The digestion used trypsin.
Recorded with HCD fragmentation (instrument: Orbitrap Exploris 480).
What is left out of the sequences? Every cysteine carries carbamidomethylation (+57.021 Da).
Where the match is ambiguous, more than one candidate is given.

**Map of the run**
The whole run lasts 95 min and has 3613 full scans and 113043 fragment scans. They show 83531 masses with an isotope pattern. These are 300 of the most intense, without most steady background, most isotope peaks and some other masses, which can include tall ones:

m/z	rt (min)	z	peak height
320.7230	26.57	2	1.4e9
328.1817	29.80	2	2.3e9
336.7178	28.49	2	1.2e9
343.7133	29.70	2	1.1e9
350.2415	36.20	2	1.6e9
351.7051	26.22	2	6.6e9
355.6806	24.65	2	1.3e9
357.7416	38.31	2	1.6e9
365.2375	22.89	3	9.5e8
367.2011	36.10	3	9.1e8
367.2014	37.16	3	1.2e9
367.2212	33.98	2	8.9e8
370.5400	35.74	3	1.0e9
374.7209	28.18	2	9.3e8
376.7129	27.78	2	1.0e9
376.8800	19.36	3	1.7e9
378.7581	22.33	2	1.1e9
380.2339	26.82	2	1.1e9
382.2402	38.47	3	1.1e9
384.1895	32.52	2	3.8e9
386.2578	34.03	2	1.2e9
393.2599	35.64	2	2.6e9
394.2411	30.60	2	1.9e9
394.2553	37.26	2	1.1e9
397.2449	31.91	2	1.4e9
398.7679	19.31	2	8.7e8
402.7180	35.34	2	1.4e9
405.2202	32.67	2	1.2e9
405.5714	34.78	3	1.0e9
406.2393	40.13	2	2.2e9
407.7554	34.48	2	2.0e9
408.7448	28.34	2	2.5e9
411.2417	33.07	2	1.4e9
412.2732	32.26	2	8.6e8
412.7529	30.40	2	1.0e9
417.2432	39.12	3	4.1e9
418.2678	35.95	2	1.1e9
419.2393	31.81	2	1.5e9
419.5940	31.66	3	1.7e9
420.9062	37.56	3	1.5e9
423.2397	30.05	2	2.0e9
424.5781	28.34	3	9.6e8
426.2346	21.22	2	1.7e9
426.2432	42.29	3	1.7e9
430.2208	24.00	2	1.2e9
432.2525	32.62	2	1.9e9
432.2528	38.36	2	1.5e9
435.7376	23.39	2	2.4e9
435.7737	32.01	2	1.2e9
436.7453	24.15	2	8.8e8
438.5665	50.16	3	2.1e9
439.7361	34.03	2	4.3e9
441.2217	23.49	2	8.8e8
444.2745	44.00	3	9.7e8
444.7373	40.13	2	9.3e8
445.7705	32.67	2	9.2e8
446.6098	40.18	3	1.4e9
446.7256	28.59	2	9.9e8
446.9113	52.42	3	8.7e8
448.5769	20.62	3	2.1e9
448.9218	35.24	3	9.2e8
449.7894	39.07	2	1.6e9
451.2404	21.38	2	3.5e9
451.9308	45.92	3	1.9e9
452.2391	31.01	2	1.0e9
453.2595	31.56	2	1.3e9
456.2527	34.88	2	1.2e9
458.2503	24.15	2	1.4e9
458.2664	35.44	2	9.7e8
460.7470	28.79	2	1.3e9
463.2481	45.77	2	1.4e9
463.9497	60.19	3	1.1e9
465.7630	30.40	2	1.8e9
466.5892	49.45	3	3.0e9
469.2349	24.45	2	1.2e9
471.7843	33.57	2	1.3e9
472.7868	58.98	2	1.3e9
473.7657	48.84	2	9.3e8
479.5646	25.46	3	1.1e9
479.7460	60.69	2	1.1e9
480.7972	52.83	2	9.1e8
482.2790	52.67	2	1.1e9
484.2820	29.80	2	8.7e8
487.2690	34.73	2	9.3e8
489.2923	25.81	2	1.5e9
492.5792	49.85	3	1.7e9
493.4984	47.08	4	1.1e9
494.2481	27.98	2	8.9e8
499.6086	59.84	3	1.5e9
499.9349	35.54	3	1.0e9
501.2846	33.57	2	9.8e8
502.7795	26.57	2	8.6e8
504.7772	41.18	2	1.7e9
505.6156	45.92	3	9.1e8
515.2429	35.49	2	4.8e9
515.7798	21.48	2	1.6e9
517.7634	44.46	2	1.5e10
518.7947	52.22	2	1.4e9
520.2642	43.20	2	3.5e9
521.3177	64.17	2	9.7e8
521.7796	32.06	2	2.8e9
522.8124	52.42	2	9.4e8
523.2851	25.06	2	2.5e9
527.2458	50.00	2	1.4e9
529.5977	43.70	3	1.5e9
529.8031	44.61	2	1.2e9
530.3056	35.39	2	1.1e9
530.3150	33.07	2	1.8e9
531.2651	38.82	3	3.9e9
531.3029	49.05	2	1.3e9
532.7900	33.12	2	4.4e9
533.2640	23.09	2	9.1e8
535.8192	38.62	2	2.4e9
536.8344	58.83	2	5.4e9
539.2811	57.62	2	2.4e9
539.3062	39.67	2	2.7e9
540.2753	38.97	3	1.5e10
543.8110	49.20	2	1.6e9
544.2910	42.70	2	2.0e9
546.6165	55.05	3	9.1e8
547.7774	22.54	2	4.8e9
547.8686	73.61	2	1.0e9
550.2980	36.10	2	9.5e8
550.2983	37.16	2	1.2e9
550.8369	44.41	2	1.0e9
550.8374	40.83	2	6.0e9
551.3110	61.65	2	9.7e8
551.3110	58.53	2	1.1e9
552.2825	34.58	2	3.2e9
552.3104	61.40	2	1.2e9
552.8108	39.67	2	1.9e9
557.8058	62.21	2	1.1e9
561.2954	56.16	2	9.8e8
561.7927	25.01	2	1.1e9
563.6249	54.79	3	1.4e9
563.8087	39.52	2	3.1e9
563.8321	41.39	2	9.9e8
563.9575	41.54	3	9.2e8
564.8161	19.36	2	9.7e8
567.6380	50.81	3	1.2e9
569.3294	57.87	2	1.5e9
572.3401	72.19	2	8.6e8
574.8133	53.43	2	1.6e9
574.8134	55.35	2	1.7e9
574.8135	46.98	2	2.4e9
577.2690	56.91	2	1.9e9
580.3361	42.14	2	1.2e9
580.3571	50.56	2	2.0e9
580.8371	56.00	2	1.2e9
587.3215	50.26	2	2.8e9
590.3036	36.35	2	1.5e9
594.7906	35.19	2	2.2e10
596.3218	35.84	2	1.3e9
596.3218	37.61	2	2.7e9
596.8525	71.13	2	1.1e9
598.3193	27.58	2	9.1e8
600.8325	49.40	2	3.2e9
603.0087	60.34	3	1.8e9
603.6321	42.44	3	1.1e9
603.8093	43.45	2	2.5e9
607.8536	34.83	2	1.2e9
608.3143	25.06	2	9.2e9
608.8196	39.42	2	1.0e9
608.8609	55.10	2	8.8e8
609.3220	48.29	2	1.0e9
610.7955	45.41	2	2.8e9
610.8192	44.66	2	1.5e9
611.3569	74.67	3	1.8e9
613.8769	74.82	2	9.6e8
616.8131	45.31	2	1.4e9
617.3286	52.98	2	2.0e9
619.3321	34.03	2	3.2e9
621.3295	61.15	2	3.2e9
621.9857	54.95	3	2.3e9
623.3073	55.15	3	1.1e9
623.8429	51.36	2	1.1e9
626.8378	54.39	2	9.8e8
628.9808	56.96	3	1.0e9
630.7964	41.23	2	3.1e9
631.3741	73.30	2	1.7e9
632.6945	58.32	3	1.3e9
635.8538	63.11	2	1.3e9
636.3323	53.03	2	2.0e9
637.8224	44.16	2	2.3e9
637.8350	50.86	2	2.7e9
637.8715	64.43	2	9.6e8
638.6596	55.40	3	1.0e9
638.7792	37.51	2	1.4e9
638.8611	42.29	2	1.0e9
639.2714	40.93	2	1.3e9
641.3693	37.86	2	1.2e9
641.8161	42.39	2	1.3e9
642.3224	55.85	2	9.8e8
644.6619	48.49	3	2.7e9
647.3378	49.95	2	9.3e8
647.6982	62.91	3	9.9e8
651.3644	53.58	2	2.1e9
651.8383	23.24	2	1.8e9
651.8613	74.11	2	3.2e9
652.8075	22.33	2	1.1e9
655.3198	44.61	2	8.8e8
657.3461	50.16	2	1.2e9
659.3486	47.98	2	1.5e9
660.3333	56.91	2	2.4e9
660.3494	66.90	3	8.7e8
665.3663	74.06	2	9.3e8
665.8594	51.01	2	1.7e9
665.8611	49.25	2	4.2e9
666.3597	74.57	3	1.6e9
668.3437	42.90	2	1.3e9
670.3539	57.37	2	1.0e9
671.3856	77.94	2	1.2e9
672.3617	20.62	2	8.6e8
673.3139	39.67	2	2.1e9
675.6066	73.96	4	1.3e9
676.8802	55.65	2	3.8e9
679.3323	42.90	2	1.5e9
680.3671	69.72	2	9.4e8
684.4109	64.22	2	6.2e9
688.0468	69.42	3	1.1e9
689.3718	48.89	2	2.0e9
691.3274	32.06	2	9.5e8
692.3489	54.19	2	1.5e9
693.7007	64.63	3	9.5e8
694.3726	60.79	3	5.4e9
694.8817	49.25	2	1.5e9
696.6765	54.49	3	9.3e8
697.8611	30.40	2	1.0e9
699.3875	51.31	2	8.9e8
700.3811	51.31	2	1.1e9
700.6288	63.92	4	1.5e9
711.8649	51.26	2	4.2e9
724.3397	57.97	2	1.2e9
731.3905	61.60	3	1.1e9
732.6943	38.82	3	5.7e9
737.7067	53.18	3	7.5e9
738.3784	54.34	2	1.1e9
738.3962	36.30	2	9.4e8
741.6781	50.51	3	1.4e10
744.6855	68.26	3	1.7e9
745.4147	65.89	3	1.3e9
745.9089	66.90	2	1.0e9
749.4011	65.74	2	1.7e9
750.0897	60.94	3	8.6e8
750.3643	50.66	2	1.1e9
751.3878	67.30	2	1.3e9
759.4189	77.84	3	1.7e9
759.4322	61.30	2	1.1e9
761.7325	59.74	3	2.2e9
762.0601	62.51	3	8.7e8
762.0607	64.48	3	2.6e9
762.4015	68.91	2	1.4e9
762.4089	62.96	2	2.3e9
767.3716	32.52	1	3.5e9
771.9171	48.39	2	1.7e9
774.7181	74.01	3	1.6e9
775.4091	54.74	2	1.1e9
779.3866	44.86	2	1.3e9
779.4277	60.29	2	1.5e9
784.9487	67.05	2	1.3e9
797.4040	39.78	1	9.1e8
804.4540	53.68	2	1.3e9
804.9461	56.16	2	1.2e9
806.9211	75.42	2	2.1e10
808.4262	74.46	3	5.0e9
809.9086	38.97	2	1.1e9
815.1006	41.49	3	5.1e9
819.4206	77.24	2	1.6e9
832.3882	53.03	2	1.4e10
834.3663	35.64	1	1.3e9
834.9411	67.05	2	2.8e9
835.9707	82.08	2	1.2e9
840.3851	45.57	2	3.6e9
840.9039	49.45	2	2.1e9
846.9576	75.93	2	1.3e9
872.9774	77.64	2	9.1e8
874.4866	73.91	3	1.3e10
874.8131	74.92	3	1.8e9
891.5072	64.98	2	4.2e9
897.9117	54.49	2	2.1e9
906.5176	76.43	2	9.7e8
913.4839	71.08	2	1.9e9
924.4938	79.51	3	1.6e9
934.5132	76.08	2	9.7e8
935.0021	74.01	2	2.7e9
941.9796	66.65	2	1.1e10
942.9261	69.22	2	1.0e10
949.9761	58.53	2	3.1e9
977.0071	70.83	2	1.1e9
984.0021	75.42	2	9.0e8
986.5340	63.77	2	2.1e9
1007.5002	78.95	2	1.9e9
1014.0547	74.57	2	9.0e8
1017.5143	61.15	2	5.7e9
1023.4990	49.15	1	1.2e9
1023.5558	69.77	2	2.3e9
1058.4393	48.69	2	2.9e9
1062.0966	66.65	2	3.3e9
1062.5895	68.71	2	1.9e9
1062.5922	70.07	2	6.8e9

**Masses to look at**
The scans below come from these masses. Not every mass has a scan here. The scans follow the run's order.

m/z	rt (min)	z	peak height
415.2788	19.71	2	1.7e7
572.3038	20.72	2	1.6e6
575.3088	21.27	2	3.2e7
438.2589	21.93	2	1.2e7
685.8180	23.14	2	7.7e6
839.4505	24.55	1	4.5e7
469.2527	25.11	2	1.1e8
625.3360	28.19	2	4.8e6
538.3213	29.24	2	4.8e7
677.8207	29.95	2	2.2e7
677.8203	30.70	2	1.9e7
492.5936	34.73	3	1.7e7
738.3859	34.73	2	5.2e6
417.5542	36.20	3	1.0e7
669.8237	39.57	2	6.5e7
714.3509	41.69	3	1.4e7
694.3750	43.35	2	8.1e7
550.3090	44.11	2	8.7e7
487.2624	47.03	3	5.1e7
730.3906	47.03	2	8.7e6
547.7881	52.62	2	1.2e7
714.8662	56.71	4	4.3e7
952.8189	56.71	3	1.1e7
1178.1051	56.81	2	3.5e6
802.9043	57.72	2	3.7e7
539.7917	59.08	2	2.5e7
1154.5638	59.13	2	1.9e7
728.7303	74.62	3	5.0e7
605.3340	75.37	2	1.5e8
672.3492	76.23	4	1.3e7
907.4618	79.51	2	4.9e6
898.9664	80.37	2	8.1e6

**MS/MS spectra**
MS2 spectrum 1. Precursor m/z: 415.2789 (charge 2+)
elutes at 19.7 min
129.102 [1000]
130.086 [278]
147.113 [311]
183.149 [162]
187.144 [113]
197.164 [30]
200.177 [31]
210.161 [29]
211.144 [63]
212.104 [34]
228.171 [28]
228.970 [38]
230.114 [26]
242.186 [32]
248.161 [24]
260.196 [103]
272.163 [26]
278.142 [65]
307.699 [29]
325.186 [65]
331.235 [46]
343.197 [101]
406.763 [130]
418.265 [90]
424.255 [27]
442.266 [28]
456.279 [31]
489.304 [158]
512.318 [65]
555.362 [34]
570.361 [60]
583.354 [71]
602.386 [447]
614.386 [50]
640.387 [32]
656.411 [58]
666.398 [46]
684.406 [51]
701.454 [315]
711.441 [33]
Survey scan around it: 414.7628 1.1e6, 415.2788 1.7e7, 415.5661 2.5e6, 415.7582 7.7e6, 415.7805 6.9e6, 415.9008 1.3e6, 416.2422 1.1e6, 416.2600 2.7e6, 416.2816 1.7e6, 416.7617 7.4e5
Proposed sequence: KVIASALK
Match confidence: almost certain, 99%
Peak assignments: 129.102 y1-H2O, 602.386 y6, 701.454 y7, 147.113 y1, 130.086 y1-NH3, 489.304 y5, 406.763 precursor-NH3++, 260.196 y2, 343.197 int IASA, 418.265 y4, 211.144 b2-NH3, 570.361 b6, 331.235 y3, 212.104 int ASA-H2O, 242.186 y2-H2O, 200.177 a2, 210.161 b2-H2O, 228.171 b2, 272.163 int IAS, 230.114 int ASA

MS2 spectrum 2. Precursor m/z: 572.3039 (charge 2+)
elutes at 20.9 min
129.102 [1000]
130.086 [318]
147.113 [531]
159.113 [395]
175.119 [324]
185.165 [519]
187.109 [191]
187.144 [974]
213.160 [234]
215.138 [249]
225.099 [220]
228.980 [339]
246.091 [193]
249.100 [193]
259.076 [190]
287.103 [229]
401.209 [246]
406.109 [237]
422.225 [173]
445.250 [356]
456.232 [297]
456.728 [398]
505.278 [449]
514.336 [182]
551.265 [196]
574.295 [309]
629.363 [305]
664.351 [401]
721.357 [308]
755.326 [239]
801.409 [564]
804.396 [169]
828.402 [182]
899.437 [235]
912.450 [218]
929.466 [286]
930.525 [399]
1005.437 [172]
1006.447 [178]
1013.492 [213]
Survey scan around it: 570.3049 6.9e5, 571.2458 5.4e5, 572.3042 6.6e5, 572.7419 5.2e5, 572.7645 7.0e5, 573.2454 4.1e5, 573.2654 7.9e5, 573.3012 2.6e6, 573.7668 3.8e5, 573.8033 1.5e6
Proposed sequence: TLQHIETSSK
Match confidence: almost certain, 99%
Peak assignments: 129.102 y1-H2O, 187.144 a2, 801.409 y7, 147.113 y1, 664.351 y6, 456.728 y8-NH3++, 130.086 y1-NH3, 456.232 y8-H2O++, 929.466 y8, 215.138 b2, 401.209 y7++, 912.450 y8-NH3, 551.265 y5, 422.225 y4

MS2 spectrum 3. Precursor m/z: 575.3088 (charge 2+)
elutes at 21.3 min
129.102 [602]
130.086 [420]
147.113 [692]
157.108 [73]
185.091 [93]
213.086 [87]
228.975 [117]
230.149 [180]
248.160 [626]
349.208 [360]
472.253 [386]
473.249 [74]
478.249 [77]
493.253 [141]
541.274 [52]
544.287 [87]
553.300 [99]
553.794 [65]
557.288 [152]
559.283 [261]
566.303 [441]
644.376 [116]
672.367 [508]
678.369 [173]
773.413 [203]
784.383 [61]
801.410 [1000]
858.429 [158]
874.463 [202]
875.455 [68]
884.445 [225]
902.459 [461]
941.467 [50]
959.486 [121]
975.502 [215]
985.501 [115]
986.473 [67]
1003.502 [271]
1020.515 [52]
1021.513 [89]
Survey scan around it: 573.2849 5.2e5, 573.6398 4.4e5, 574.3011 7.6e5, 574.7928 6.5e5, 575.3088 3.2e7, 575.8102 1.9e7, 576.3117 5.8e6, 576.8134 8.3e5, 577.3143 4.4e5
Proposed sequence: RLSDSLETTK
Match confidence: almost certain, 99%
Peak assignments: 801.410 b7, 147.113 y1, 248.160 y2, 129.102 y1-H2O, 672.367 b6, 902.459 b8, 566.303 precursor-H2O++, 130.086 y1-NH3, 472.253 b4, 349.208 y3, 1003.502 b9, 559.283 b5, 884.445 b8-H2O, 975.502 y9-H2O, 773.413 a7, 874.463 a8, 230.149 y2-H2O, 678.369 y6, 493.253 b9-H2O++, 644.376 a6, 985.501 b9-H2O, 478.249 y4, 986.473 b9-NH3, 784.383 b7-NH3, 541.274 b5-H2O

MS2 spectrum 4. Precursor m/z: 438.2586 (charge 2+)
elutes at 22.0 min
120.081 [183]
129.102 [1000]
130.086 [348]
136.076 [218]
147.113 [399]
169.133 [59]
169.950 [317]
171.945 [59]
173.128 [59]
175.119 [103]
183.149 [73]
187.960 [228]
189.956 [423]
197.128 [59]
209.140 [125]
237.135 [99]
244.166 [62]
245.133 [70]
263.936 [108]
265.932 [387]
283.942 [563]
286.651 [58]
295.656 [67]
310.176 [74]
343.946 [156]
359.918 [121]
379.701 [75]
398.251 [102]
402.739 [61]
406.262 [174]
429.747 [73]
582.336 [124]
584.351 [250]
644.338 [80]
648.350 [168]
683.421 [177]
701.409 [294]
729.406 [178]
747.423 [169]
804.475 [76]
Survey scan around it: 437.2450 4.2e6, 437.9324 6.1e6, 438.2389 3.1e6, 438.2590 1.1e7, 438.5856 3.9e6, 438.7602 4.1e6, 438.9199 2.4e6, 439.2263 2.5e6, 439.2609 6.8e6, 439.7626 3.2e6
Proposed sequence: AGLRPSFK
Match confidence: almost certain, 98%
Peak assignments: 129.102 y1-H2O, 147.113 y1, 130.086 y1-NH3, 701.409 a7, 120.081 Imm-F, 729.406 b7, 582.336 b6, 398.251 b4, 804.475 y7, 429.747 precursor-NH3++, 402.739 y7++

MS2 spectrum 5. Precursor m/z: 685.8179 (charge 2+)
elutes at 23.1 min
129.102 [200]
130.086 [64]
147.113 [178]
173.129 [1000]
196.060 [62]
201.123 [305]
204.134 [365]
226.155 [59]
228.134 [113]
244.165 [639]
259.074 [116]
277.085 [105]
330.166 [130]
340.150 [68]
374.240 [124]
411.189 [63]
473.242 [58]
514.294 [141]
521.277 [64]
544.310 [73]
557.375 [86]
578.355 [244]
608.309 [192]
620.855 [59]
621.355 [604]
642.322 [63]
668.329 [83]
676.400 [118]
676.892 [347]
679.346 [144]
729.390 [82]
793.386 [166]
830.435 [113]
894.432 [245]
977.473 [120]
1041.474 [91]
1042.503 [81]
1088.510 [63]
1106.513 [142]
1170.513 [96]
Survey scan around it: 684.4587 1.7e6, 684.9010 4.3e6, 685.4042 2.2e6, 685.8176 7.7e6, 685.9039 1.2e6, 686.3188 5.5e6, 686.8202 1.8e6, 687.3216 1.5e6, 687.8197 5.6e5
Proposed sequence: SIEM(ox)TNASM(ox)GIGK
Match confidence: almost certain, 99%
Peak assignments: 173.129 a2, 204.134 y2, 201.123 b2, 894.432 y9, 129.102 y1-H2O, 608.309 y6, 147.113 y1, 793.386 y8, 679.346 y7, 1106.513 y11-CH4SO, 330.166 b3, 374.240 y4, 977.473 y10-CH4SO, 259.074 int EM(ox)-H2O, 228.134 int GIG, 830.435 y9-CH4SO, 277.085 int EM(ox), 1170.513 y11, 1041.474 y10, 729.390 y8-CH4SO, 544.310 y6-CH4SO, 521.277 y5, 130.086 y1-NH3

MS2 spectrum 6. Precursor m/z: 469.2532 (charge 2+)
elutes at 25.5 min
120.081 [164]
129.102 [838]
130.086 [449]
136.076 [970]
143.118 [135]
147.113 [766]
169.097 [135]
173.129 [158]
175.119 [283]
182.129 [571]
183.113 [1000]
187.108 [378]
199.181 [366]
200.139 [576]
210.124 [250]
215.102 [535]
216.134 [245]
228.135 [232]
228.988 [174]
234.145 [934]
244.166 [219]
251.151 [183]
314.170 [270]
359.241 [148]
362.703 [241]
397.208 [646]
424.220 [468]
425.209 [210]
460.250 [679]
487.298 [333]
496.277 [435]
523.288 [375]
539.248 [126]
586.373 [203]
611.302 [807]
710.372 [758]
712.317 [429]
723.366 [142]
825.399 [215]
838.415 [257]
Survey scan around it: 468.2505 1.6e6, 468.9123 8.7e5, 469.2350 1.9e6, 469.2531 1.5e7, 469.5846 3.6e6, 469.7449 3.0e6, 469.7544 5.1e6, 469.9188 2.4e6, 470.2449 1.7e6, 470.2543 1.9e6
Proposed sequence: QVVDVYSK
Match confidence: almost certain, 99%
Peak assignments: 136.076 Imm-Y, 234.145 y2, 129.102 y1-H2O, 611.302 y5, 147.113 y1, 710.372 y6, 460.250 precursor-H2O++, 397.208 y3, 200.139 a2, 215.102 int VD, 424.220 b4-H2O, 130.086 y1-NH3, 496.277 y4, 187.108 int VD-CO, 523.288 b5-H2O, 314.170 int VVD, 210.124 b2-H2O, 216.134 y2-H2O, 228.135 b2

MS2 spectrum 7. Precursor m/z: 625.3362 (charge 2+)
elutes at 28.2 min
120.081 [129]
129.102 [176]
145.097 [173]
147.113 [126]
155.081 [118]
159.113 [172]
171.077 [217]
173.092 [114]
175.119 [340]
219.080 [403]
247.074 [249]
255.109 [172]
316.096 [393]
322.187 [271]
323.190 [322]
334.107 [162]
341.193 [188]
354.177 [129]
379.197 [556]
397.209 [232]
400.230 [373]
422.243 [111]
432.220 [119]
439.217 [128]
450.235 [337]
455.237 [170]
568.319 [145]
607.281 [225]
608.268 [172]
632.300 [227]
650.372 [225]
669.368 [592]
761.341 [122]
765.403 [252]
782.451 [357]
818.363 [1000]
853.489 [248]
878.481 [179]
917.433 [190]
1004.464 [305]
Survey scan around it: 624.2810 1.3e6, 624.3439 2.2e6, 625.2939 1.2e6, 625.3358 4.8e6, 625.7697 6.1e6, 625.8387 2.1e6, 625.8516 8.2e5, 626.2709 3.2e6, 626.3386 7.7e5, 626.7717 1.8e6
Proposed sequence: NGTVIDHIPAGR
Match confidence: almost certain, 99%
Peak assignments: 400.230 y4, 175.119 y1, 765.403 y7, 650.372 y6, 878.481 y8, 255.109 b3-H2O, 568.319 y11++, 354.177 b4-H2O

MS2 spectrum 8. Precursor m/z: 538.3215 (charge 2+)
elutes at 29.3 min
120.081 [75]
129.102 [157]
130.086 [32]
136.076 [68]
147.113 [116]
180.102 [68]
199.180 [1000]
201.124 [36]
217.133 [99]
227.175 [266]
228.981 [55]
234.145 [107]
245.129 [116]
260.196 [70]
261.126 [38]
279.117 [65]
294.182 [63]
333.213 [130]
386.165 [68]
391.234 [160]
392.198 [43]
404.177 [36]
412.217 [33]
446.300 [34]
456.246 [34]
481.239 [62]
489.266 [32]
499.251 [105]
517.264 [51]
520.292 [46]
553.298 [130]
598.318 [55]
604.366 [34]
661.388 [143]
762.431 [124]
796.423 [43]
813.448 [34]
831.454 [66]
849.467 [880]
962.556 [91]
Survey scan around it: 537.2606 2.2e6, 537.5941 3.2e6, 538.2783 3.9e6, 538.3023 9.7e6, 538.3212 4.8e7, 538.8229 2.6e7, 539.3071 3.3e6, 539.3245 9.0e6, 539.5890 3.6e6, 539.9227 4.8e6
Proposed sequence: IISTGGTIVSK
Match confidence: almost certain, 99%
Peak assignments: 199.180 a2, 849.467 y9, 227.175 b2, 129.102 y1-H2O, 661.388 y7, 333.213 y3, 762.431 y8, 147.113 y1, 234.145 y2, 962.556 y10, 831.454 y9-H2O, 201.124 int IS, 604.366 y6, 446.300 y4, 130.086 y1-NH3

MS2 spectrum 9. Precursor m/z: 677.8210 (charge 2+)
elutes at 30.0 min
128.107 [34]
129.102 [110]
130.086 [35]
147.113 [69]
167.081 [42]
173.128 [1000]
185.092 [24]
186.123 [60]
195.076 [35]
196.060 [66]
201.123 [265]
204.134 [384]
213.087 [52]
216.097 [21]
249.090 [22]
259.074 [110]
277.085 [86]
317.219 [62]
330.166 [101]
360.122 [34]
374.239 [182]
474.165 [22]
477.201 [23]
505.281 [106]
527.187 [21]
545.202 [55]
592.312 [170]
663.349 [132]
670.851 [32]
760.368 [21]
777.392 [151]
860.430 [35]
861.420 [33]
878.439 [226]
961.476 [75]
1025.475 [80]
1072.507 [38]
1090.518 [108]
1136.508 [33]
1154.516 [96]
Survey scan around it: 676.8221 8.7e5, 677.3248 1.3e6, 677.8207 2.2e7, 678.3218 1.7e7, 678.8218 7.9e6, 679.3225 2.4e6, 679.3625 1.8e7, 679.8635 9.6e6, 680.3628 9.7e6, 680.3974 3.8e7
Against scan 5, this peptide measures about 15.99 Da lighter. The peaks in common include that scan's b2, b3, y1, y2 and y4. Shifted by that mass: that scan's y5 to 505.281, y6 to 592.312, y7 to 663.349, y8 to 777.392, y9 to 878.439.
Proposed sequence: SIEM(ox)TNASMGIGK
Match confidence: almost certain, 99%
Peak assignments: 173.128 a2, 204.134 y2, 201.123 b2, 878.439 y9, 374.239 y4, 592.312 y6, 777.392 y8, 663.349 y7, 259.074 int EM(ox)-H2O, 129.102 y1-H2O, 1090.518 y11-CH4SO, 505.281 y5, 330.166 b3, 1154.516 y11, 277.085 int EM(ox), 1025.475 y10, 961.476 y10-CH4SO, 147.113 y1, 317.219 y3, 186.123 y2-H2O, 860.430 y9-H2O, 130.086 y1-NH3, 1136.508 y11-H2O, 861.420 y9-NH3, 477.201 b4, 249.090 int M(ox)T, 216.097 int TN, 760.368 y8-NH3

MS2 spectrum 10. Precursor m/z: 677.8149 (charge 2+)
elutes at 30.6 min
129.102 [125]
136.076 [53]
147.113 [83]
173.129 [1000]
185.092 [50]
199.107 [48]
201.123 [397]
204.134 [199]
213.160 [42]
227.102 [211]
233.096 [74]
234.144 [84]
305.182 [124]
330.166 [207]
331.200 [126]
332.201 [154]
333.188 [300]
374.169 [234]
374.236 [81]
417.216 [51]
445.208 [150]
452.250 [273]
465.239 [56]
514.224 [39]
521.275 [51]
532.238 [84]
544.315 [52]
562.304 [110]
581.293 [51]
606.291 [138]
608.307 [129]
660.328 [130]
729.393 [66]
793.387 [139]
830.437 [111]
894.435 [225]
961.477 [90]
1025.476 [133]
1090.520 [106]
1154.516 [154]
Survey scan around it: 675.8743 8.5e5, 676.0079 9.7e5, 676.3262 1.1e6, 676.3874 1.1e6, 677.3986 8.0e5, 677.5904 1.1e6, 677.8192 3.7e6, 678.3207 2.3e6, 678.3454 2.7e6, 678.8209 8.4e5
The same precursor as scan 9. A modification may sit on another residue here, which would move the fragments between the two sites. Recurring here: scan 9's b2, b3, y1, y2, y4, y10 and y11.
Proposed sequence: SIEMTNASM(ox)GIGK
Match confidence: highly likely, 90%
Peak assignments: 173.129 a2, 201.123 b2, 374.169 int TNAS, 894.435 y9, 330.166 b3, 204.134 y2, 1154.516 y11, 793.387 y8, 1025.476 y10, 608.307 y6, 129.102 y1-H2O, 830.437 y9-CH4SO, 1090.520 y11-CH4SO, 961.477 y10-CH4SO, 147.113 y1, 374.236 y4, 233.096 int MT, 729.393 y8-CH4SO, 521.275 y5

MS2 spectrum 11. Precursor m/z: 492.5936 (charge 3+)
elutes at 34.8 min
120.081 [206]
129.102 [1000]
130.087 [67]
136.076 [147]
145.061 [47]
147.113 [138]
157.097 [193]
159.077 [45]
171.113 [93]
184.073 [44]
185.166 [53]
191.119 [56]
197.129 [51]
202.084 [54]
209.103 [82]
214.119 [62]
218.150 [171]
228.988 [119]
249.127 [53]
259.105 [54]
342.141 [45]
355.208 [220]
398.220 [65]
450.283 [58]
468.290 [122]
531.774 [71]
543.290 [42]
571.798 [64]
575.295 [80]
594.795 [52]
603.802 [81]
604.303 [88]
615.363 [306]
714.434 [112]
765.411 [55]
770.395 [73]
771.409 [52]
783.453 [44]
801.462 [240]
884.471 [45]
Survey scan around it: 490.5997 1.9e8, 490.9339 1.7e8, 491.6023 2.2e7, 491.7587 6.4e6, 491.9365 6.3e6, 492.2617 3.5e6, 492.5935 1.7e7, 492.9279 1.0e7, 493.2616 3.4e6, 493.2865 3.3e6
Proposed sequence: GVIGSGGM(ox)SVFLHAK
Match confidence: almost certain, 99%
Peak assignments: 129.102 a2, 615.363 y5, 801.462 y7, 355.208 y3, 120.081 Imm-F, 157.097 b2, 218.150 y2, 147.113 y1, 468.290 y4, 714.434 y6, 171.113 int IG, 604.303 y12++ iso1, 209.103 int HA, 603.802 y12++, 575.295 y11++, 531.774 y10++, 130.087 y1-NH3, 398.220 int FLH, 571.798 y12-CH4SO++, 450.283 y4-H2O, 202.084 int GSG, 259.105 int GSGG, 594.795 y12-H2O++, 145.061 int GS, 184.073 int GSG-H2O, 783.453 y7-H2O, 543.290 y11-CH4SO++

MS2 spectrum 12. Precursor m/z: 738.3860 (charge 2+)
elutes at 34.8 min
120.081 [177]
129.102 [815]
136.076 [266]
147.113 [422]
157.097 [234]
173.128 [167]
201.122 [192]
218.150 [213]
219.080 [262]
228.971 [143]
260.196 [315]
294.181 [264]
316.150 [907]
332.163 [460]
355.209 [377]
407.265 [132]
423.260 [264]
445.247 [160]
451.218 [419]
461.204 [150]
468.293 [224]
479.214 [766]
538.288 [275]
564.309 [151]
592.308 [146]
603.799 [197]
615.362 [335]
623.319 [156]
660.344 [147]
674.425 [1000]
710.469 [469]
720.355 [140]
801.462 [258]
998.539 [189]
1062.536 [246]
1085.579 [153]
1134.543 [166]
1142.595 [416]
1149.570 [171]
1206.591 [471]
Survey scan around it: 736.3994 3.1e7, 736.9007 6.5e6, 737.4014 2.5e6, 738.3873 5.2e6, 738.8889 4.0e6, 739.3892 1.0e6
Same neutral mass as scan 11, in a different charge state and at about the same time. The peaks in common include scan 11's b2, y1, y2, y3, y4, y5, y7 and y12++.
Proposed sequence: GVIGSGGM(ox)SVFLHAK
Match confidence: almost certain, 99%
Peak assignments: 129.102 a2, 1206.591 y12, 147.113 y1, 1142.595 y12-CH4SO, 355.209 y3, 615.362 y5, 801.462 y7, 1062.536 y10, 157.097 b2, 468.293 y4, 218.150 y2, 603.799 y12++, 201.122 y2-NH3, 998.539 y10-CH4SO, 120.081 Imm-F, 1149.570 y11, 1085.579 y11-CH4SO, 660.344 y13++

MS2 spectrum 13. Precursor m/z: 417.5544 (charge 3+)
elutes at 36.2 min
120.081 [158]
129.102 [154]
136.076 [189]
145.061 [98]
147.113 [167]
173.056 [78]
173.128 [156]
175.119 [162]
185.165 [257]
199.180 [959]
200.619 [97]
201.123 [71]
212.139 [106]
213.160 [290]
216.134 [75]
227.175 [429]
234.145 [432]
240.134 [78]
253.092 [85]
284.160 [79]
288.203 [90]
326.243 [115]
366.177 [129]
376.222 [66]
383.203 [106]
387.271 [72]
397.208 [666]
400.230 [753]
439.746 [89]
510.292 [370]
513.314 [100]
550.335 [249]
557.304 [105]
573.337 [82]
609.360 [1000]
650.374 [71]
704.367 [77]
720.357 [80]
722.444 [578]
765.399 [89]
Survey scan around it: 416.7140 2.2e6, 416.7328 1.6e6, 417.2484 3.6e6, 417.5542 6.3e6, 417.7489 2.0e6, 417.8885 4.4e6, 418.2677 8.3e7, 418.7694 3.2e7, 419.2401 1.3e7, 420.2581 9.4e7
Relative to scan 7, the neutral mass is about 0.98 Da heavier. Recurring here: that scan's y1, y4, y6 and y7.
Proposed sequence: N(deam)GTVIDHIPAGR
Match confidence: highly likely, 95%
Peak assignments: 400.230 y4, 175.119 y1, 383.203 y7++, 513.314 y5, 145.061 a2, 200.619 y4++, 765.399 y7, 439.746 y8++, 173.056 b2, 650.374 y6

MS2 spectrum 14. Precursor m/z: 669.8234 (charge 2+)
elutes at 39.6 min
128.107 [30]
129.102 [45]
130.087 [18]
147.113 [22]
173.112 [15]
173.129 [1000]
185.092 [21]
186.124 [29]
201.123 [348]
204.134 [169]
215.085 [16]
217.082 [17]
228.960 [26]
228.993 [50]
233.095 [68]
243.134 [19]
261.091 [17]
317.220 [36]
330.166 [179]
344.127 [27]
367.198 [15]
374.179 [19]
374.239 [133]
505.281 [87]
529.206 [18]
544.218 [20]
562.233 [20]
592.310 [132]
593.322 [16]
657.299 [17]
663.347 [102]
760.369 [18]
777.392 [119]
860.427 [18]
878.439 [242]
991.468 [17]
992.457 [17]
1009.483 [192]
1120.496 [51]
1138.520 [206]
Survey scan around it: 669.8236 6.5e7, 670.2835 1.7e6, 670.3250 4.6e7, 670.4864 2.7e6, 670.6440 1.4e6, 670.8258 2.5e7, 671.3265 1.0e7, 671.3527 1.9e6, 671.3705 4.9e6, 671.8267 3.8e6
Compared with scan 10, this peptide measures about 15.98 Da lighter. Shared peaks include scan 10's b2, b3, y1, y2 and y4. Shifted by that mass: that scan's y5 to 505.281, y6 to 592.310, y8 to 777.392, y9 to 878.439, y10 to 1009.483.
Proposed sequence: SIEMTNASMGIGK
Match confidence: almost certain, 99%
Peak assignments: 173.129 a2, 201.123 b2, 878.439 y9, 1138.520 y11, 1009.483 y10, 330.166 b3, 204.134 y2, 374.239 y4, 592.310 y6, 777.392 y8, 663.347 y7, 505.281 y5, 233.095 int MT, 129.102 y1-H2O, 317.220 y3, 186.124 y2-H2O, 147.113 y1, 243.134 int IE, 130.087 y1-NH3, 760.369 y8-NH3, 860.427 y9-H2O, 992.457 y10-NH3, 261.091 int EM, 991.468 y10-H2O, 215.085 int MT-H2O

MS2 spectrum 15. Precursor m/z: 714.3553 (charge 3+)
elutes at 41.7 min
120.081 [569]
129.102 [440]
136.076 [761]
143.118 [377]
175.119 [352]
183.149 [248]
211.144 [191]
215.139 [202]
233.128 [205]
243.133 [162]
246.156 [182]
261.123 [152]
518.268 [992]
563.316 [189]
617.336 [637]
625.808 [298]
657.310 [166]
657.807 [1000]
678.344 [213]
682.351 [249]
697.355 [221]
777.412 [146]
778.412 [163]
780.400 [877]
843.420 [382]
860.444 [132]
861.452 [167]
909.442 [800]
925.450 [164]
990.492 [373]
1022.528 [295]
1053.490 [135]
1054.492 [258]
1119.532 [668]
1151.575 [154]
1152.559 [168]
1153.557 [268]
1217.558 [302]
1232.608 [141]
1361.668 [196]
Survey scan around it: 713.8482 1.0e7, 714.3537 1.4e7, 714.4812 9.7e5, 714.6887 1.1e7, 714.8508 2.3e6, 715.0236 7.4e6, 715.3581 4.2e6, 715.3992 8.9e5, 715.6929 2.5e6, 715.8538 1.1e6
Proposed sequence: LK(me)TENNEFEIEYVGQGTR
Match confidence: less likely, 25%
Close rivals: LKTE(me)NNEFEIEYVGQGTR (less likely, 10%)
Too few site-determining ions to place the modification firmly.
Peak assignments for the first candidate: 518.268 y5, 780.400 y7, 909.442 y8, 136.076 Imm-Y, 1119.532 b9, 617.336 y6, 120.081 Imm-F, 843.420 b7, 990.492 b8, 175.119 y1, 1022.528 y9, 697.355 b6-NH3, 215.139 int EI-CO, 1361.668 b11, 243.133 int EI, 1151.575 y10, 1232.608 b10

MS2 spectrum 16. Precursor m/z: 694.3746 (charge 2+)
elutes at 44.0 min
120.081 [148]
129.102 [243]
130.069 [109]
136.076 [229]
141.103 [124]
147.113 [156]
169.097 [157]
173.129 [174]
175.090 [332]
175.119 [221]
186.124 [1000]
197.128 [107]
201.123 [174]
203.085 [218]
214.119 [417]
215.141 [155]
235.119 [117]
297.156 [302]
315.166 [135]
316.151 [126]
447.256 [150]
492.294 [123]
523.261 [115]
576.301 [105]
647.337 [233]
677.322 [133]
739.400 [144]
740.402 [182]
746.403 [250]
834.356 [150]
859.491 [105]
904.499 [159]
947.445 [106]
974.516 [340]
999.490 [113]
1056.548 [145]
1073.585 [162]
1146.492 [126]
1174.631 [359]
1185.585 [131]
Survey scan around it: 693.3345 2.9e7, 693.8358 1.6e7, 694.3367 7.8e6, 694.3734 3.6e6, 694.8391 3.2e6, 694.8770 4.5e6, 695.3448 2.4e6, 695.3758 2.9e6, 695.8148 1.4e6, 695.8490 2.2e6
Proposed sequence: NVTVDIVAESNVK
Match confidence: almost certain, 99%
Peak assignments: 186.124 a2, 214.119 b2, 1174.631 y11, 974.516 y9, 297.156 b3-H2O, 746.403 y7, 129.102 y1-H2O, 647.337 y6, 201.123 int VT, 173.129 int VT-CO, 1073.585 y10, 147.113 y1, 447.256 y4, 1056.548 y10-NH3, 315.166 b3, 316.151 int TVD, 576.301 y5, 859.491 y8

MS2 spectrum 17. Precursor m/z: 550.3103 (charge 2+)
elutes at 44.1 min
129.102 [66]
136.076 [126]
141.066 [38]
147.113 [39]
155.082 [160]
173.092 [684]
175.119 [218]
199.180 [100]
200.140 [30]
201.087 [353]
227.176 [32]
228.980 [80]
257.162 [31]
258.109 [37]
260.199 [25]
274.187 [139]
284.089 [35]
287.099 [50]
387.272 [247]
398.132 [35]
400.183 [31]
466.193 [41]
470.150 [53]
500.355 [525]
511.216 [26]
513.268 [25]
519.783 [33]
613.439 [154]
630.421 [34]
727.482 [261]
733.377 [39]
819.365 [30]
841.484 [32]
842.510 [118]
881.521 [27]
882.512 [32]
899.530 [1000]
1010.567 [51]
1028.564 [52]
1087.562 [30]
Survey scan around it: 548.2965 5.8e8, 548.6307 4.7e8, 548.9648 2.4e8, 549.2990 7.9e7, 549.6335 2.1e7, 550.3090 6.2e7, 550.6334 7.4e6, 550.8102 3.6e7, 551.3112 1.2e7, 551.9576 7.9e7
Proposed sequence: AEGDNLLLVR
Match confidence: almost certain, 99%
Peak assignments: 899.530 y8, 173.092 a2, 500.355 y4, 201.087 b2, 727.482 y6, 387.272 y3, 175.119 y1, 613.439 y5, 274.187 y2, 842.510 y7, 199.180 int LL-CO, 470.150 b5-NH3, 1028.564 y9, 1010.567 y9-H2O, 287.099 int GDN, 258.109 b3, 882.512 y8-NH3, 227.176 int LL, 257.162 y2-NH3, 400.183 int GDNL, 881.521 y8-H2O

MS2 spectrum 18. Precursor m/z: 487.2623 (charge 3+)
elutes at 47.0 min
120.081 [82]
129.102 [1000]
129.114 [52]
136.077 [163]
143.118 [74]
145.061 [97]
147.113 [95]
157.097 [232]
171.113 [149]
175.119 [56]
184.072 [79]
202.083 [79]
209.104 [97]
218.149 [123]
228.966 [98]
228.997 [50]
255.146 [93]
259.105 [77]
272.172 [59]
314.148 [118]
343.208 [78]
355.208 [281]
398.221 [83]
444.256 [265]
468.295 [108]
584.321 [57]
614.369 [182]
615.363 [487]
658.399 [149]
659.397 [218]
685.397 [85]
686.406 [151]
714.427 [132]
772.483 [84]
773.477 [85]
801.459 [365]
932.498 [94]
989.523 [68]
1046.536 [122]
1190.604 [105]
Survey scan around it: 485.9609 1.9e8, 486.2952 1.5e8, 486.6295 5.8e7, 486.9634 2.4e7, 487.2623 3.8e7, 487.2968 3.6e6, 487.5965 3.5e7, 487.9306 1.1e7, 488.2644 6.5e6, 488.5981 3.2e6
Against scan 12, this peptide measures about 15.99 Da lighter. The peaks in common include that scan's b2, y1, y2, y3, y4, y5 and y7. Shifted by that mass: that scan's y10 to 1046.536, y12 to 1190.604.
Proposed sequence: GVIGSGGMSVFLHAK
Match confidence: almost certain, 99%
Peak assignments: 129.102 a2, 615.363 y5, 801.459 y7, 355.208 y3, 157.097 b2, 171.113 int IG, 714.427 y6, 218.149 y2, 1046.536 y10, 468.295 y4, 1190.604 y12, 145.061 int GS, 209.104 int HA, 147.113 y1, 932.498 y8, 398.221 int FLH, 120.081 Imm-F, 202.083 int GSG, 184.072 int GSG-H2O, 259.105 int GSGG, 143.118 int IG-CO, 989.523 y9

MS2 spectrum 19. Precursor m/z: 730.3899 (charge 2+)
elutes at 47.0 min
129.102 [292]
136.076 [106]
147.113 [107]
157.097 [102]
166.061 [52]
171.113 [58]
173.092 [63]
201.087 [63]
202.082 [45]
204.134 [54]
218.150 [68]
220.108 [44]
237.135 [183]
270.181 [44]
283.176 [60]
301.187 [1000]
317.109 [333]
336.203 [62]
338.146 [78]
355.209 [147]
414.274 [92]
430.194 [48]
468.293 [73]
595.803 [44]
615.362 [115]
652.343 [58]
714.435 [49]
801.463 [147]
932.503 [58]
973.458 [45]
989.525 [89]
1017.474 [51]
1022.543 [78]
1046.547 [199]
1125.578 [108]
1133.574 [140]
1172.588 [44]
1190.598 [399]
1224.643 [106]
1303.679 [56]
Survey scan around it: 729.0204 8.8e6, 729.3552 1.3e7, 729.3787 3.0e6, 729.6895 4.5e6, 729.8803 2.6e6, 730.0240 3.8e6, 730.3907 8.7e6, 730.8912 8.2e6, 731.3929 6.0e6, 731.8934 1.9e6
The same neutral mass as scan 18, at another charge and at about the same time. Recurring here: scan 18's y4, y5, y6, y7, y8, y9, y10 and y12.
Proposed sequence: GVIGSGGMSVFLHAK
Match confidence: almost certain, 99%
Peak assignments: 1190.598 y12, 129.102 a2, 1046.547 y10, 355.209 y3, 801.463 y7, 1133.574 y11, 615.362 y5, 147.113 y1, 157.097 b2, 989.525 y9, 468.293 y4, 218.150 y2, 171.113 int IG, 932.503 y8, 652.343 y13++, 1303.679 y13, 714.435 y6, 202.082 int GSG, 270.181 b3, 595.803 y12++, 1172.588 y12-H2O

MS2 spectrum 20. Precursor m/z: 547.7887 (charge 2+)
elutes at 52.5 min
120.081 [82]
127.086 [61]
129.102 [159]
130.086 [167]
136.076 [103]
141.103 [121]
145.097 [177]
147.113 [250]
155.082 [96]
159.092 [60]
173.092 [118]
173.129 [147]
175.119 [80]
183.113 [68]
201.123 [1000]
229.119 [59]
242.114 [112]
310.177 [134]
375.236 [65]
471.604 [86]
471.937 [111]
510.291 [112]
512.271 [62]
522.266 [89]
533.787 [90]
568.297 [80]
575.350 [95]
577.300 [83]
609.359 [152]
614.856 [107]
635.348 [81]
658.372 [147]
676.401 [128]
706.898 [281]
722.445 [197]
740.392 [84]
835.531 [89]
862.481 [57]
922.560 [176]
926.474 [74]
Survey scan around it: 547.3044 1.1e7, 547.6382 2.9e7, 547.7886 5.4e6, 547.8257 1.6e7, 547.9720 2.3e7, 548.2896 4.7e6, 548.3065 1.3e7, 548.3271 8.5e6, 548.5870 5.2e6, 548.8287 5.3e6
Proposed sequence: APWLM(ox)LGYK
Match confidence: almost certain, 99%
Peak assignments: 147.113 y1, 130.086 y1-NH3, 129.102 y1-H2O, 310.177 y2, 676.401 y6-CH4SO, 141.103 a2, 136.076 Imm-Y, 926.474 y7, 512.271 y8++, 159.092 Imm-W, 862.481 y7-CH4SO

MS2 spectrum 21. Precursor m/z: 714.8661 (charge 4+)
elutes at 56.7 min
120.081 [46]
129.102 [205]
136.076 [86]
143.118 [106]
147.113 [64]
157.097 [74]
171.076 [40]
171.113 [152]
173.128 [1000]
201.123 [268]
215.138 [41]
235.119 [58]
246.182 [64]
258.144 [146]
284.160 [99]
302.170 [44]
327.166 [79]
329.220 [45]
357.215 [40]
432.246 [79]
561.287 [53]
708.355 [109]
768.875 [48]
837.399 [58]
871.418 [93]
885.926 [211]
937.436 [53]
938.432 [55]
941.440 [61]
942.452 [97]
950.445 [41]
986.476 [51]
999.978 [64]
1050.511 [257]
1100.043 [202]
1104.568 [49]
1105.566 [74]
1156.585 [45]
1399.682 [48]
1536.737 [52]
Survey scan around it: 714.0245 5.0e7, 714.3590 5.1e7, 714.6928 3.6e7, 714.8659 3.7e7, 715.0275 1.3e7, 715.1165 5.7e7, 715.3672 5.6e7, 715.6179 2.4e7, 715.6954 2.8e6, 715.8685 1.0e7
Proposed sequence: SLGVSTLVTVEPHHQESLDYFGGEVR
Match confidence: highly likely, 90%
Peak assignments: 173.128 a2, 201.123 b2, 1050.511 y18++, 885.926 y15++, 1100.043 y19++, 258.144 b3, 942.452 y8, 136.076 Imm-Y, 999.978 y17++, 941.440 y16-H2O++, 837.399 y14++, 1536.737 y13, 768.875 y13++, 1399.682 y12, 120.081 Imm-F, 1156.585 y20++, 950.445 y16++, 357.215 b4

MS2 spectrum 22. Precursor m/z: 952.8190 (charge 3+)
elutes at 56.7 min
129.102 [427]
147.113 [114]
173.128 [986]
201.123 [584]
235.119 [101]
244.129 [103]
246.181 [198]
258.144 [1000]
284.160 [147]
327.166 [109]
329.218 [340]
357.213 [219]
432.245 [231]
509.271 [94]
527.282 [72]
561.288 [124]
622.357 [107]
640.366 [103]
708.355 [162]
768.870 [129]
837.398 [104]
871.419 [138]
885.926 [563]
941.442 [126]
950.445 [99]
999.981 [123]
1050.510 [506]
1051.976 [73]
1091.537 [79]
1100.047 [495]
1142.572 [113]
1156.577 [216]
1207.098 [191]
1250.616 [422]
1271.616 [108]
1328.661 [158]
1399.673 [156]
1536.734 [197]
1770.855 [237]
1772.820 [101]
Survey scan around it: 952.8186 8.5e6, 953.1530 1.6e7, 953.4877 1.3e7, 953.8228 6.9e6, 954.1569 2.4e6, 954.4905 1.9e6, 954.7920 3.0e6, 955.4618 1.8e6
The same neutral mass as scan 21, at another charge and at about the same time. Shared peaks include scan 21's y13++, y14++, y15++, y16++, y17++, y18++, y19++ and y20++.
Proposed sequence: SLGVSTLVTVEPHHQESLDYFGGEVR
Match confidence: highly likely, 90%
Peak assignments: 258.144 b3, 173.128 a2, 201.123 b2, 885.926 y15++, 1050.510 y18++, 1100.047 y19++, 1250.616 y22++, 1770.855 y15, 357.213 b4, 1156.577 y20++, 1536.734 y13, 1207.098 y21++, 1328.661 y24++, 1399.673 y12, 768.870 y13++, 941.442 y16-H2O++, 999.981 y17++, 1142.572 y10, 1271.616 y11, 837.398 y14++, 640.366 b7-H2O, 950.445 y16++, 1091.537 y19-NH3++, 527.282 b6-H2O

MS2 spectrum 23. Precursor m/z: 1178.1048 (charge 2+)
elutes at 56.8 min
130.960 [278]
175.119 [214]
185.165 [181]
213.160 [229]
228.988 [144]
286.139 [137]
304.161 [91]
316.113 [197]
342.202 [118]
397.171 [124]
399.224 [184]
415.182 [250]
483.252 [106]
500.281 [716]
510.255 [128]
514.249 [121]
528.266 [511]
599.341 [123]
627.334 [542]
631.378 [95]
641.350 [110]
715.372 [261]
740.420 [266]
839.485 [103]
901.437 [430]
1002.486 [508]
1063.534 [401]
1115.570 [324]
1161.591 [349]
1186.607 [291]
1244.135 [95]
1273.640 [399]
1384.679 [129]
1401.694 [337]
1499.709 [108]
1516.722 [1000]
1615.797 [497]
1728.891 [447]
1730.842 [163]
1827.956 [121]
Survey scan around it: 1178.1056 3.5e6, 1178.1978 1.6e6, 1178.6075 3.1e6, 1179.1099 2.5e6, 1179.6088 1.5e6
Proposed sequence: IVEGEVLVDQSALTGESQPVER
Match confidence: almost certain, 99%
Peak assignments: 1516.722 y14, 500.281 y4, 627.334 b6, 528.266 b5, 1002.486 y9, 1615.797 y15, 1728.891 y16, 901.437 y8, 1273.640 y12, 1401.694 y13, 1115.570 y10, 1186.607 y11, 740.420 b7, 715.372 y6, 415.182 int VEGE, 213.160 b2, 175.119 y1, 316.113 int EGE, 399.224 b4, 185.165 a2, 286.139 int VEG, 1384.679 y13-NH3, 510.255 b5-H2O, 599.341 a6, 1827.956 y17, 342.202 b3, 1499.709 y14-NH3, 483.252 y4-NH3, 839.485 b8, 304.161 y2

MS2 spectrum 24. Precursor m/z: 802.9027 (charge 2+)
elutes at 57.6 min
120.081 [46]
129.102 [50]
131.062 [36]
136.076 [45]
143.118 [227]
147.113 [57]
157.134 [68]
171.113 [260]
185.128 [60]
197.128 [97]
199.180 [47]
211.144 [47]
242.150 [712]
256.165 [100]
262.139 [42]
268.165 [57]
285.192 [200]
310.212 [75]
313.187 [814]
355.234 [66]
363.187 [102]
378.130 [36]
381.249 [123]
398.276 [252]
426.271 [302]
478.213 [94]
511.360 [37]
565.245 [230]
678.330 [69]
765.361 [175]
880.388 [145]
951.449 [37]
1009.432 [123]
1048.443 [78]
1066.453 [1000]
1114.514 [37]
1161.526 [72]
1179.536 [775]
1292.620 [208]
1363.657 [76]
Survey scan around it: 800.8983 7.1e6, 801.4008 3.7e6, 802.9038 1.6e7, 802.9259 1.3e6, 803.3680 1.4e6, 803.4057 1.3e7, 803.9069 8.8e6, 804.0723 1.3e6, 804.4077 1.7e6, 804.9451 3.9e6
Proposed sequence: GLAAIIGEDSLSDTDK
Match confidence: almost certain, 99%
Peak assignments: 1066.453 y10, 313.187 b4, 1179.536 y11, 242.150 b3, 426.271 b5, 171.113 b2, 398.276 a5, 565.245 y5, 143.118 a2, 1292.620 y12, 285.192 a4, 765.361 y7, 880.388 y8, 1009.432 y9, 363.187 y3, 256.165 int LAA, 478.213 y4, 1048.443 y10-H2O, 1363.657 y13, 1161.526 y11-H2O, 678.330 y6, 157.134 int LA-CO, 355.234 int AIIG, 185.128 int LA, 147.113 y1, 129.102 y1-H2O, 262.139 y2

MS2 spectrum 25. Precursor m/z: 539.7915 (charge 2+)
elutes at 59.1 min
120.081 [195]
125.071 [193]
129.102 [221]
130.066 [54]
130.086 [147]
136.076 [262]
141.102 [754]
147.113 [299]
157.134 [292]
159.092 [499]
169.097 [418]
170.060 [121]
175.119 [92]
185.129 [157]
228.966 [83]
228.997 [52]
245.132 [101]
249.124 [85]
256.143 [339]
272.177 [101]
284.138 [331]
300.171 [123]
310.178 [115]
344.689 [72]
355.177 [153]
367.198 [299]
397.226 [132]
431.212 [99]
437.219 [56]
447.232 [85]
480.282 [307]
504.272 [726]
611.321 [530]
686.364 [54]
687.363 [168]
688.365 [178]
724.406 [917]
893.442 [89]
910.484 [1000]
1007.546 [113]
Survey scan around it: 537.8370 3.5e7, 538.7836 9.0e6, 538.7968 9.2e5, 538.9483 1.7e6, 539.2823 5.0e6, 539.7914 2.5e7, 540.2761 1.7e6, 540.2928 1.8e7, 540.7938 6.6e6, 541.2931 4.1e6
Relative to scan 20, this peptide measures about 15.99 Da lighter. Recurring here: scan 20's y1 and y2. Moved by the same mass, divided by the ion's charge: scan 20's y7 to 910.484, y8++ to 504.272.
Proposed sequence: APWLMLGYK
Match confidence: almost certain, 99%
Peak assignments: 910.484 y7, 724.406 y6, 141.102 a2, 504.272 y8++, 611.321 y5, 159.092 Imm-W, 169.097 b2, 256.143 int PW-CO, 284.138 int PW, 480.282 y4, 147.113 y1, 367.198 y3, 136.076 Imm-Y, 129.102 y1-H2O, 355.177 b3, 130.086 y1-NH3, 397.226 int PWL, 300.171 int WL, 310.178 y2, 1007.546 y8, 272.177 int WL-CO, 245.132 int LM, 431.212 int WLM, 447.232 y7-NH3++

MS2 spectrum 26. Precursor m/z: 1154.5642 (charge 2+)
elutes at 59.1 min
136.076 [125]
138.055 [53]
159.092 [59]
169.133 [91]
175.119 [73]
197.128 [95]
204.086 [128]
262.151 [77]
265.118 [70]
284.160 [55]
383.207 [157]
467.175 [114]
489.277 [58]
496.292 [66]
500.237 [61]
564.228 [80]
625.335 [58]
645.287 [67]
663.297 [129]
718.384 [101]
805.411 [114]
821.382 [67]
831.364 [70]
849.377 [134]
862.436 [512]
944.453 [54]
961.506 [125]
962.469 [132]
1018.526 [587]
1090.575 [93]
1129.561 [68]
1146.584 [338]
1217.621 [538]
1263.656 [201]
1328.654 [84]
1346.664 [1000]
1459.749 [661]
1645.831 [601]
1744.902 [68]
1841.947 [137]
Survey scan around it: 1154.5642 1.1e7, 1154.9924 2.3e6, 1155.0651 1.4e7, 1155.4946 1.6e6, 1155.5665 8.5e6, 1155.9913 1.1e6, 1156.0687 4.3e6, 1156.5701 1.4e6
Proposed sequence: YTDSPVWIEAQGVGSGTANLSR
Match confidence: almost certain, 99%
Peak assignments: 1346.664 y14, 1459.749 y15, 1645.831 y16, 1018.526 y11, 1217.621 y13, 862.436 y9, 1146.584 y12, 383.207 int PVW, 1841.947 y18, 849.377 b7, 962.469 b8, 663.297 b6, 136.076 Imm-Y, 961.506 y10, 467.175 b4, 805.411 y8, 718.384 y7, 197.128 int PV, 169.133 int PV-CO, 1328.654 y14-H2O, 564.228 b5, 262.151 y2, 175.119 y1, 265.118 b2, 831.364 b7-H2O, 1744.902 y17, 1129.561 y12-NH3, 821.382 a7, 645.287 b6-H2O, 496.292 int PVWI, 159.092 Imm-W, 489.277 y4, 625.335 int PVWIE, 284.160 int SPV, 944.453 b8-H2O

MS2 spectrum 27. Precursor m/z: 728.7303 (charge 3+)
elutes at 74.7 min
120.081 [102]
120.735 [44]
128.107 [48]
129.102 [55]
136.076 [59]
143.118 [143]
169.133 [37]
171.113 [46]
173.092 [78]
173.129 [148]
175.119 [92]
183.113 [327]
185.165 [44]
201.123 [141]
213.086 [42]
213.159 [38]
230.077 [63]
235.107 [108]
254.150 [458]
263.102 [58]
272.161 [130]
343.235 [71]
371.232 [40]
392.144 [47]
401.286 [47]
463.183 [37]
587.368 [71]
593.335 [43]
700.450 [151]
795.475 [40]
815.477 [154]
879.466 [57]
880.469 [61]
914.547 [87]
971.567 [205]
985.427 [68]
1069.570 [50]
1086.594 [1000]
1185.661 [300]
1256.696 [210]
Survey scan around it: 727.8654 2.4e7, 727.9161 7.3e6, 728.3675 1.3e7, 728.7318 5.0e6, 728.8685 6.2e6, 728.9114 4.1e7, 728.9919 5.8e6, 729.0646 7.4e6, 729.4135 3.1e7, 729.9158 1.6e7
Proposed sequence: VPVTDEELKEILSQIAGQSK
Match confidence: about even, 50%
Close rivals: ITTTYNLLERVVGSKEMTK via the M+1 peak (less likely, 15%)
Different peptides fit this precursor.
Peak assignments for the first candidate: 173.092 y3-NH3++, 129.102 y1-H2O, 169.133 a2

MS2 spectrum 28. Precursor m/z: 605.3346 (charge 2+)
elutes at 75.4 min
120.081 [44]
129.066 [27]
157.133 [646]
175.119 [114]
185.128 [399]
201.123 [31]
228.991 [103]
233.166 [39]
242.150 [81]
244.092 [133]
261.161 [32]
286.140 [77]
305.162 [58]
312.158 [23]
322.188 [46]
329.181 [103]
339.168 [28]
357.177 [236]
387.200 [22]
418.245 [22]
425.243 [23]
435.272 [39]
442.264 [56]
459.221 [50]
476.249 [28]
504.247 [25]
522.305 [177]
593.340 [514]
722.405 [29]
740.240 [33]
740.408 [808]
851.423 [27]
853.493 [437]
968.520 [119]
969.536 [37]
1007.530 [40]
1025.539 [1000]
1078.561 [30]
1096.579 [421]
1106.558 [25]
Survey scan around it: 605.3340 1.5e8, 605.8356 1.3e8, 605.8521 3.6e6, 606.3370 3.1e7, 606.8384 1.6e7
Proposed sequence: LAGDLFASLFR
Match confidence: almost certain, 99%
Peak assignments: 1025.539 y9, 740.408 y6, 157.133 a2, 593.340 y5, 853.493 y7, 1096.579 y10, 185.128 b2, 357.177 b4, 522.305 y4, 244.092 int AGD, 968.520 y8, 175.119 y1, 329.181 a4, 242.150 b3, 286.140 int GDL, 305.162 y2-NH3, 322.188 y2, 120.081 Imm-F, 1007.530 y9-H2O, 435.272 y3, 233.166 int LF-CO, 261.161 int LF, 201.123 int SL, 1078.561 y10-H2O, 722.405 y6-H2O, 476.249 y8-NH3++, 339.168 b4-H2O, 129.066 int AG, 418.245 y3-NH3

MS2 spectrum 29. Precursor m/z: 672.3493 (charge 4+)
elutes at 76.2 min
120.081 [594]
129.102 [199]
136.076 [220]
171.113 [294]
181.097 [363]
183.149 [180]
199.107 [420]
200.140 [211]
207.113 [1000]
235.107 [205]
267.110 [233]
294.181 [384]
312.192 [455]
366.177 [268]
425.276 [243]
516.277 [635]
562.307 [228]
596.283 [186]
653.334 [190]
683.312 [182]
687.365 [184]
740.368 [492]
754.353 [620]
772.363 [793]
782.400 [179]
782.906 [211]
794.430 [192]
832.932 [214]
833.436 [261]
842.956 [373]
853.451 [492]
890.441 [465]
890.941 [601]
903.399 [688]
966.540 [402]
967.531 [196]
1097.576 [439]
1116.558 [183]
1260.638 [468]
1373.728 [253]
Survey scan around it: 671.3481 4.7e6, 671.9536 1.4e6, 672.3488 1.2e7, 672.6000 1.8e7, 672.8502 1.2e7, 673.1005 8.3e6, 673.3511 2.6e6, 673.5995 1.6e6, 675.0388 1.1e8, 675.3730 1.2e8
Proposed sequence: EHVTFSAMVPTILYMILSHPNASK
Match confidence: almost certain, 99%
Peak assignments: 207.113 int FS-CO, 772.363 b7, 903.399 b8, 516.277 y5, 754.353 b7-H2O, 120.081 Imm-F, 740.368 y7, 853.451 y8, 1260.638 y11, 312.192 int PTI, 1097.576 y10, 199.107 int PT, 966.540 y9, 294.181 int PTI-H2O, 842.956 y15++, 181.097 int PT-H2O, 171.113 int PT-CO, 366.177 b3, 1373.728 y12, 425.276 int PTIL, 267.110 b2, 562.307 y15+++, 136.076 Imm-Y, 235.107 int FS, 129.102 y1-H2O, 794.430 y14++, 653.334 y6, 596.283 b5-H2O, 687.365 y12++, 683.312 b6-H2O

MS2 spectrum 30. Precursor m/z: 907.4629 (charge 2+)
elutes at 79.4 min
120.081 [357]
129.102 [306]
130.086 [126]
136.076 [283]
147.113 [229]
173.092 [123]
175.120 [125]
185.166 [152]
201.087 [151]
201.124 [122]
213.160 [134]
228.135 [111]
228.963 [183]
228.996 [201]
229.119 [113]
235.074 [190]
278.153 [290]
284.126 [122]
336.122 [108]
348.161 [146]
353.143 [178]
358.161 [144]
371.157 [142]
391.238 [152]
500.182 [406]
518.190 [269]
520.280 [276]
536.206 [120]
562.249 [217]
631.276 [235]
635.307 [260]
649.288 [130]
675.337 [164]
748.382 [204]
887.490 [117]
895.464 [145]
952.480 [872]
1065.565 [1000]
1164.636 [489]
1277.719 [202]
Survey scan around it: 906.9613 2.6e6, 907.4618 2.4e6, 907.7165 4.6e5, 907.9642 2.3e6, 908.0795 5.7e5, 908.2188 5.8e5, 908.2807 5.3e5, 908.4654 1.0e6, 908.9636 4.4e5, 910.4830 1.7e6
Proposed sequence: EATSM(ox)LVLGFIDEIMK via the M+1 peak
Match confidence: almost certain, 99%
Peak assignments: 1065.565 y9, 952.480 y8, 1164.636 y10, 120.081 Imm-F, 129.102 y1-H2O, 278.153 y2, 520.280 y4, 518.190 b5-H2O, 635.307 y5, 631.276 b6-H2O, 147.113 y1, 1277.719 y11, 235.074 int SM(ox), 391.238 y3, 185.166 int LV-CO, 201.087 b2, 348.161 int SM(ox)L, 895.464 y7, 358.161 int IDE, 371.157 b4-H2O, 213.160 int LV, 649.288 b6, 130.086 y1-NH3, 173.092 a2, 284.126 b3-H2O, 201.124 int ID-CO, 536.206 b5, 229.119 int ID, 336.122 int TSM(ox)

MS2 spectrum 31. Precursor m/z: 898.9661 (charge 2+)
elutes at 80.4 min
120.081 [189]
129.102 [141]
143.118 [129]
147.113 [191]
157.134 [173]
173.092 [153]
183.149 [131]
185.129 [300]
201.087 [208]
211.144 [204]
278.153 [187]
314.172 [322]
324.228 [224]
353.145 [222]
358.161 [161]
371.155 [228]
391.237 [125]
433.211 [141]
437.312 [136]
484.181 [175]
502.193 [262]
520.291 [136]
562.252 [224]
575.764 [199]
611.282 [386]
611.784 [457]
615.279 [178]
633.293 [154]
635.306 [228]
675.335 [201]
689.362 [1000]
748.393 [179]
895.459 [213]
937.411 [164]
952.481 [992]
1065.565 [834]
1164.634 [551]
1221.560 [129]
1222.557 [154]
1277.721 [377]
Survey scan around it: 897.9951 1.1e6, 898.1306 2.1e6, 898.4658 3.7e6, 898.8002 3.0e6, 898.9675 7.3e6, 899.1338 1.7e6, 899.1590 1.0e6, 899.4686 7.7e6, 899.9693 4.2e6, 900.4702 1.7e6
Proposed sequence: EATSMLVLGFIDEIMK
Match confidence: almost certain, 99%
Peak assignments: 952.481 y8, 1065.565 y9, 1164.634 y10, 1277.721 y11, 502.193 b5-H2O, 635.306 y5, 371.155 b4-H2O, 895.459 y7, 201.087 b2, 147.113 y1, 120.081 Imm-F, 278.153 y2, 748.393 y6, 615.279 b6-H2O, 358.161 int IDE, 633.293 b6, 173.092 a2, 129.102 y1-H2O, 433.211 int TSML, 391.237 y3

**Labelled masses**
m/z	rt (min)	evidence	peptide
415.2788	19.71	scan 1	KVIASALK
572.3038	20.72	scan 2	TLQHIETSSK
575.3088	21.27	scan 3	RLSDSLETTK
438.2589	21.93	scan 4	AGLRPSFK
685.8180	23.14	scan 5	SIEM(ox)TNASM(ox)GIGK
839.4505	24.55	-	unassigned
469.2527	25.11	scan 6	QVVDVYSK
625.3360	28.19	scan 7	NGTVIDHIPAGR
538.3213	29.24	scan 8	IISTGGTIVSK
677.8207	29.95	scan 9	SIEM(ox)TNASMGIGK
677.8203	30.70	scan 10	SIEMTNASM(ox)GIGK
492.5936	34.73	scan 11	GVIGSGGM(ox)SVFLHAK
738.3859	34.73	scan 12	GVIGSGGM(ox)SVFLHAK
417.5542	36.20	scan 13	N(deam)GTVIDHIPAGR
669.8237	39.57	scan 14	SIEMTNASMGIGK
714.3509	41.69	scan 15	LK(me)TENNEFEIEYVGQGTR (only a guess)
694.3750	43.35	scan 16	NVTVDIVAESNVK
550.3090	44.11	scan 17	AEGDNLLLVR
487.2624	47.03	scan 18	GVIGSGGMSVFLHAK
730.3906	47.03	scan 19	GVIGSGGMSVFLHAK
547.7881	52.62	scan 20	APWLM(ox)LGYK
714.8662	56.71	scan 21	SLGVSTLVTVEPHHQESLDYFGGEVR
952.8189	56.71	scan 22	SLGVSTLVTVEPHHQESLDYFGGEVR
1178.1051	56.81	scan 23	IVEGEVLVDQSALTGESQPVER
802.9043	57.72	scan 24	GLAAIIGEDSLSDTDK
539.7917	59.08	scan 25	APWLMLGYK
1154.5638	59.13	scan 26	YTDSPVWIEAQGVGSGTANLSR
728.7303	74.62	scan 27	VPVTDEELKEILSQIAGQSK (only a guess)
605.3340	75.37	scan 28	LAGDLFASLFR
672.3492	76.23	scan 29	EHVTFSAMVPTILYMILSHPNASK
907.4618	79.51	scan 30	EATSM(ox)LVLGFIDEIMK via the M+1 peak
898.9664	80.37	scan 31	EATSMLVLGFIDEIMK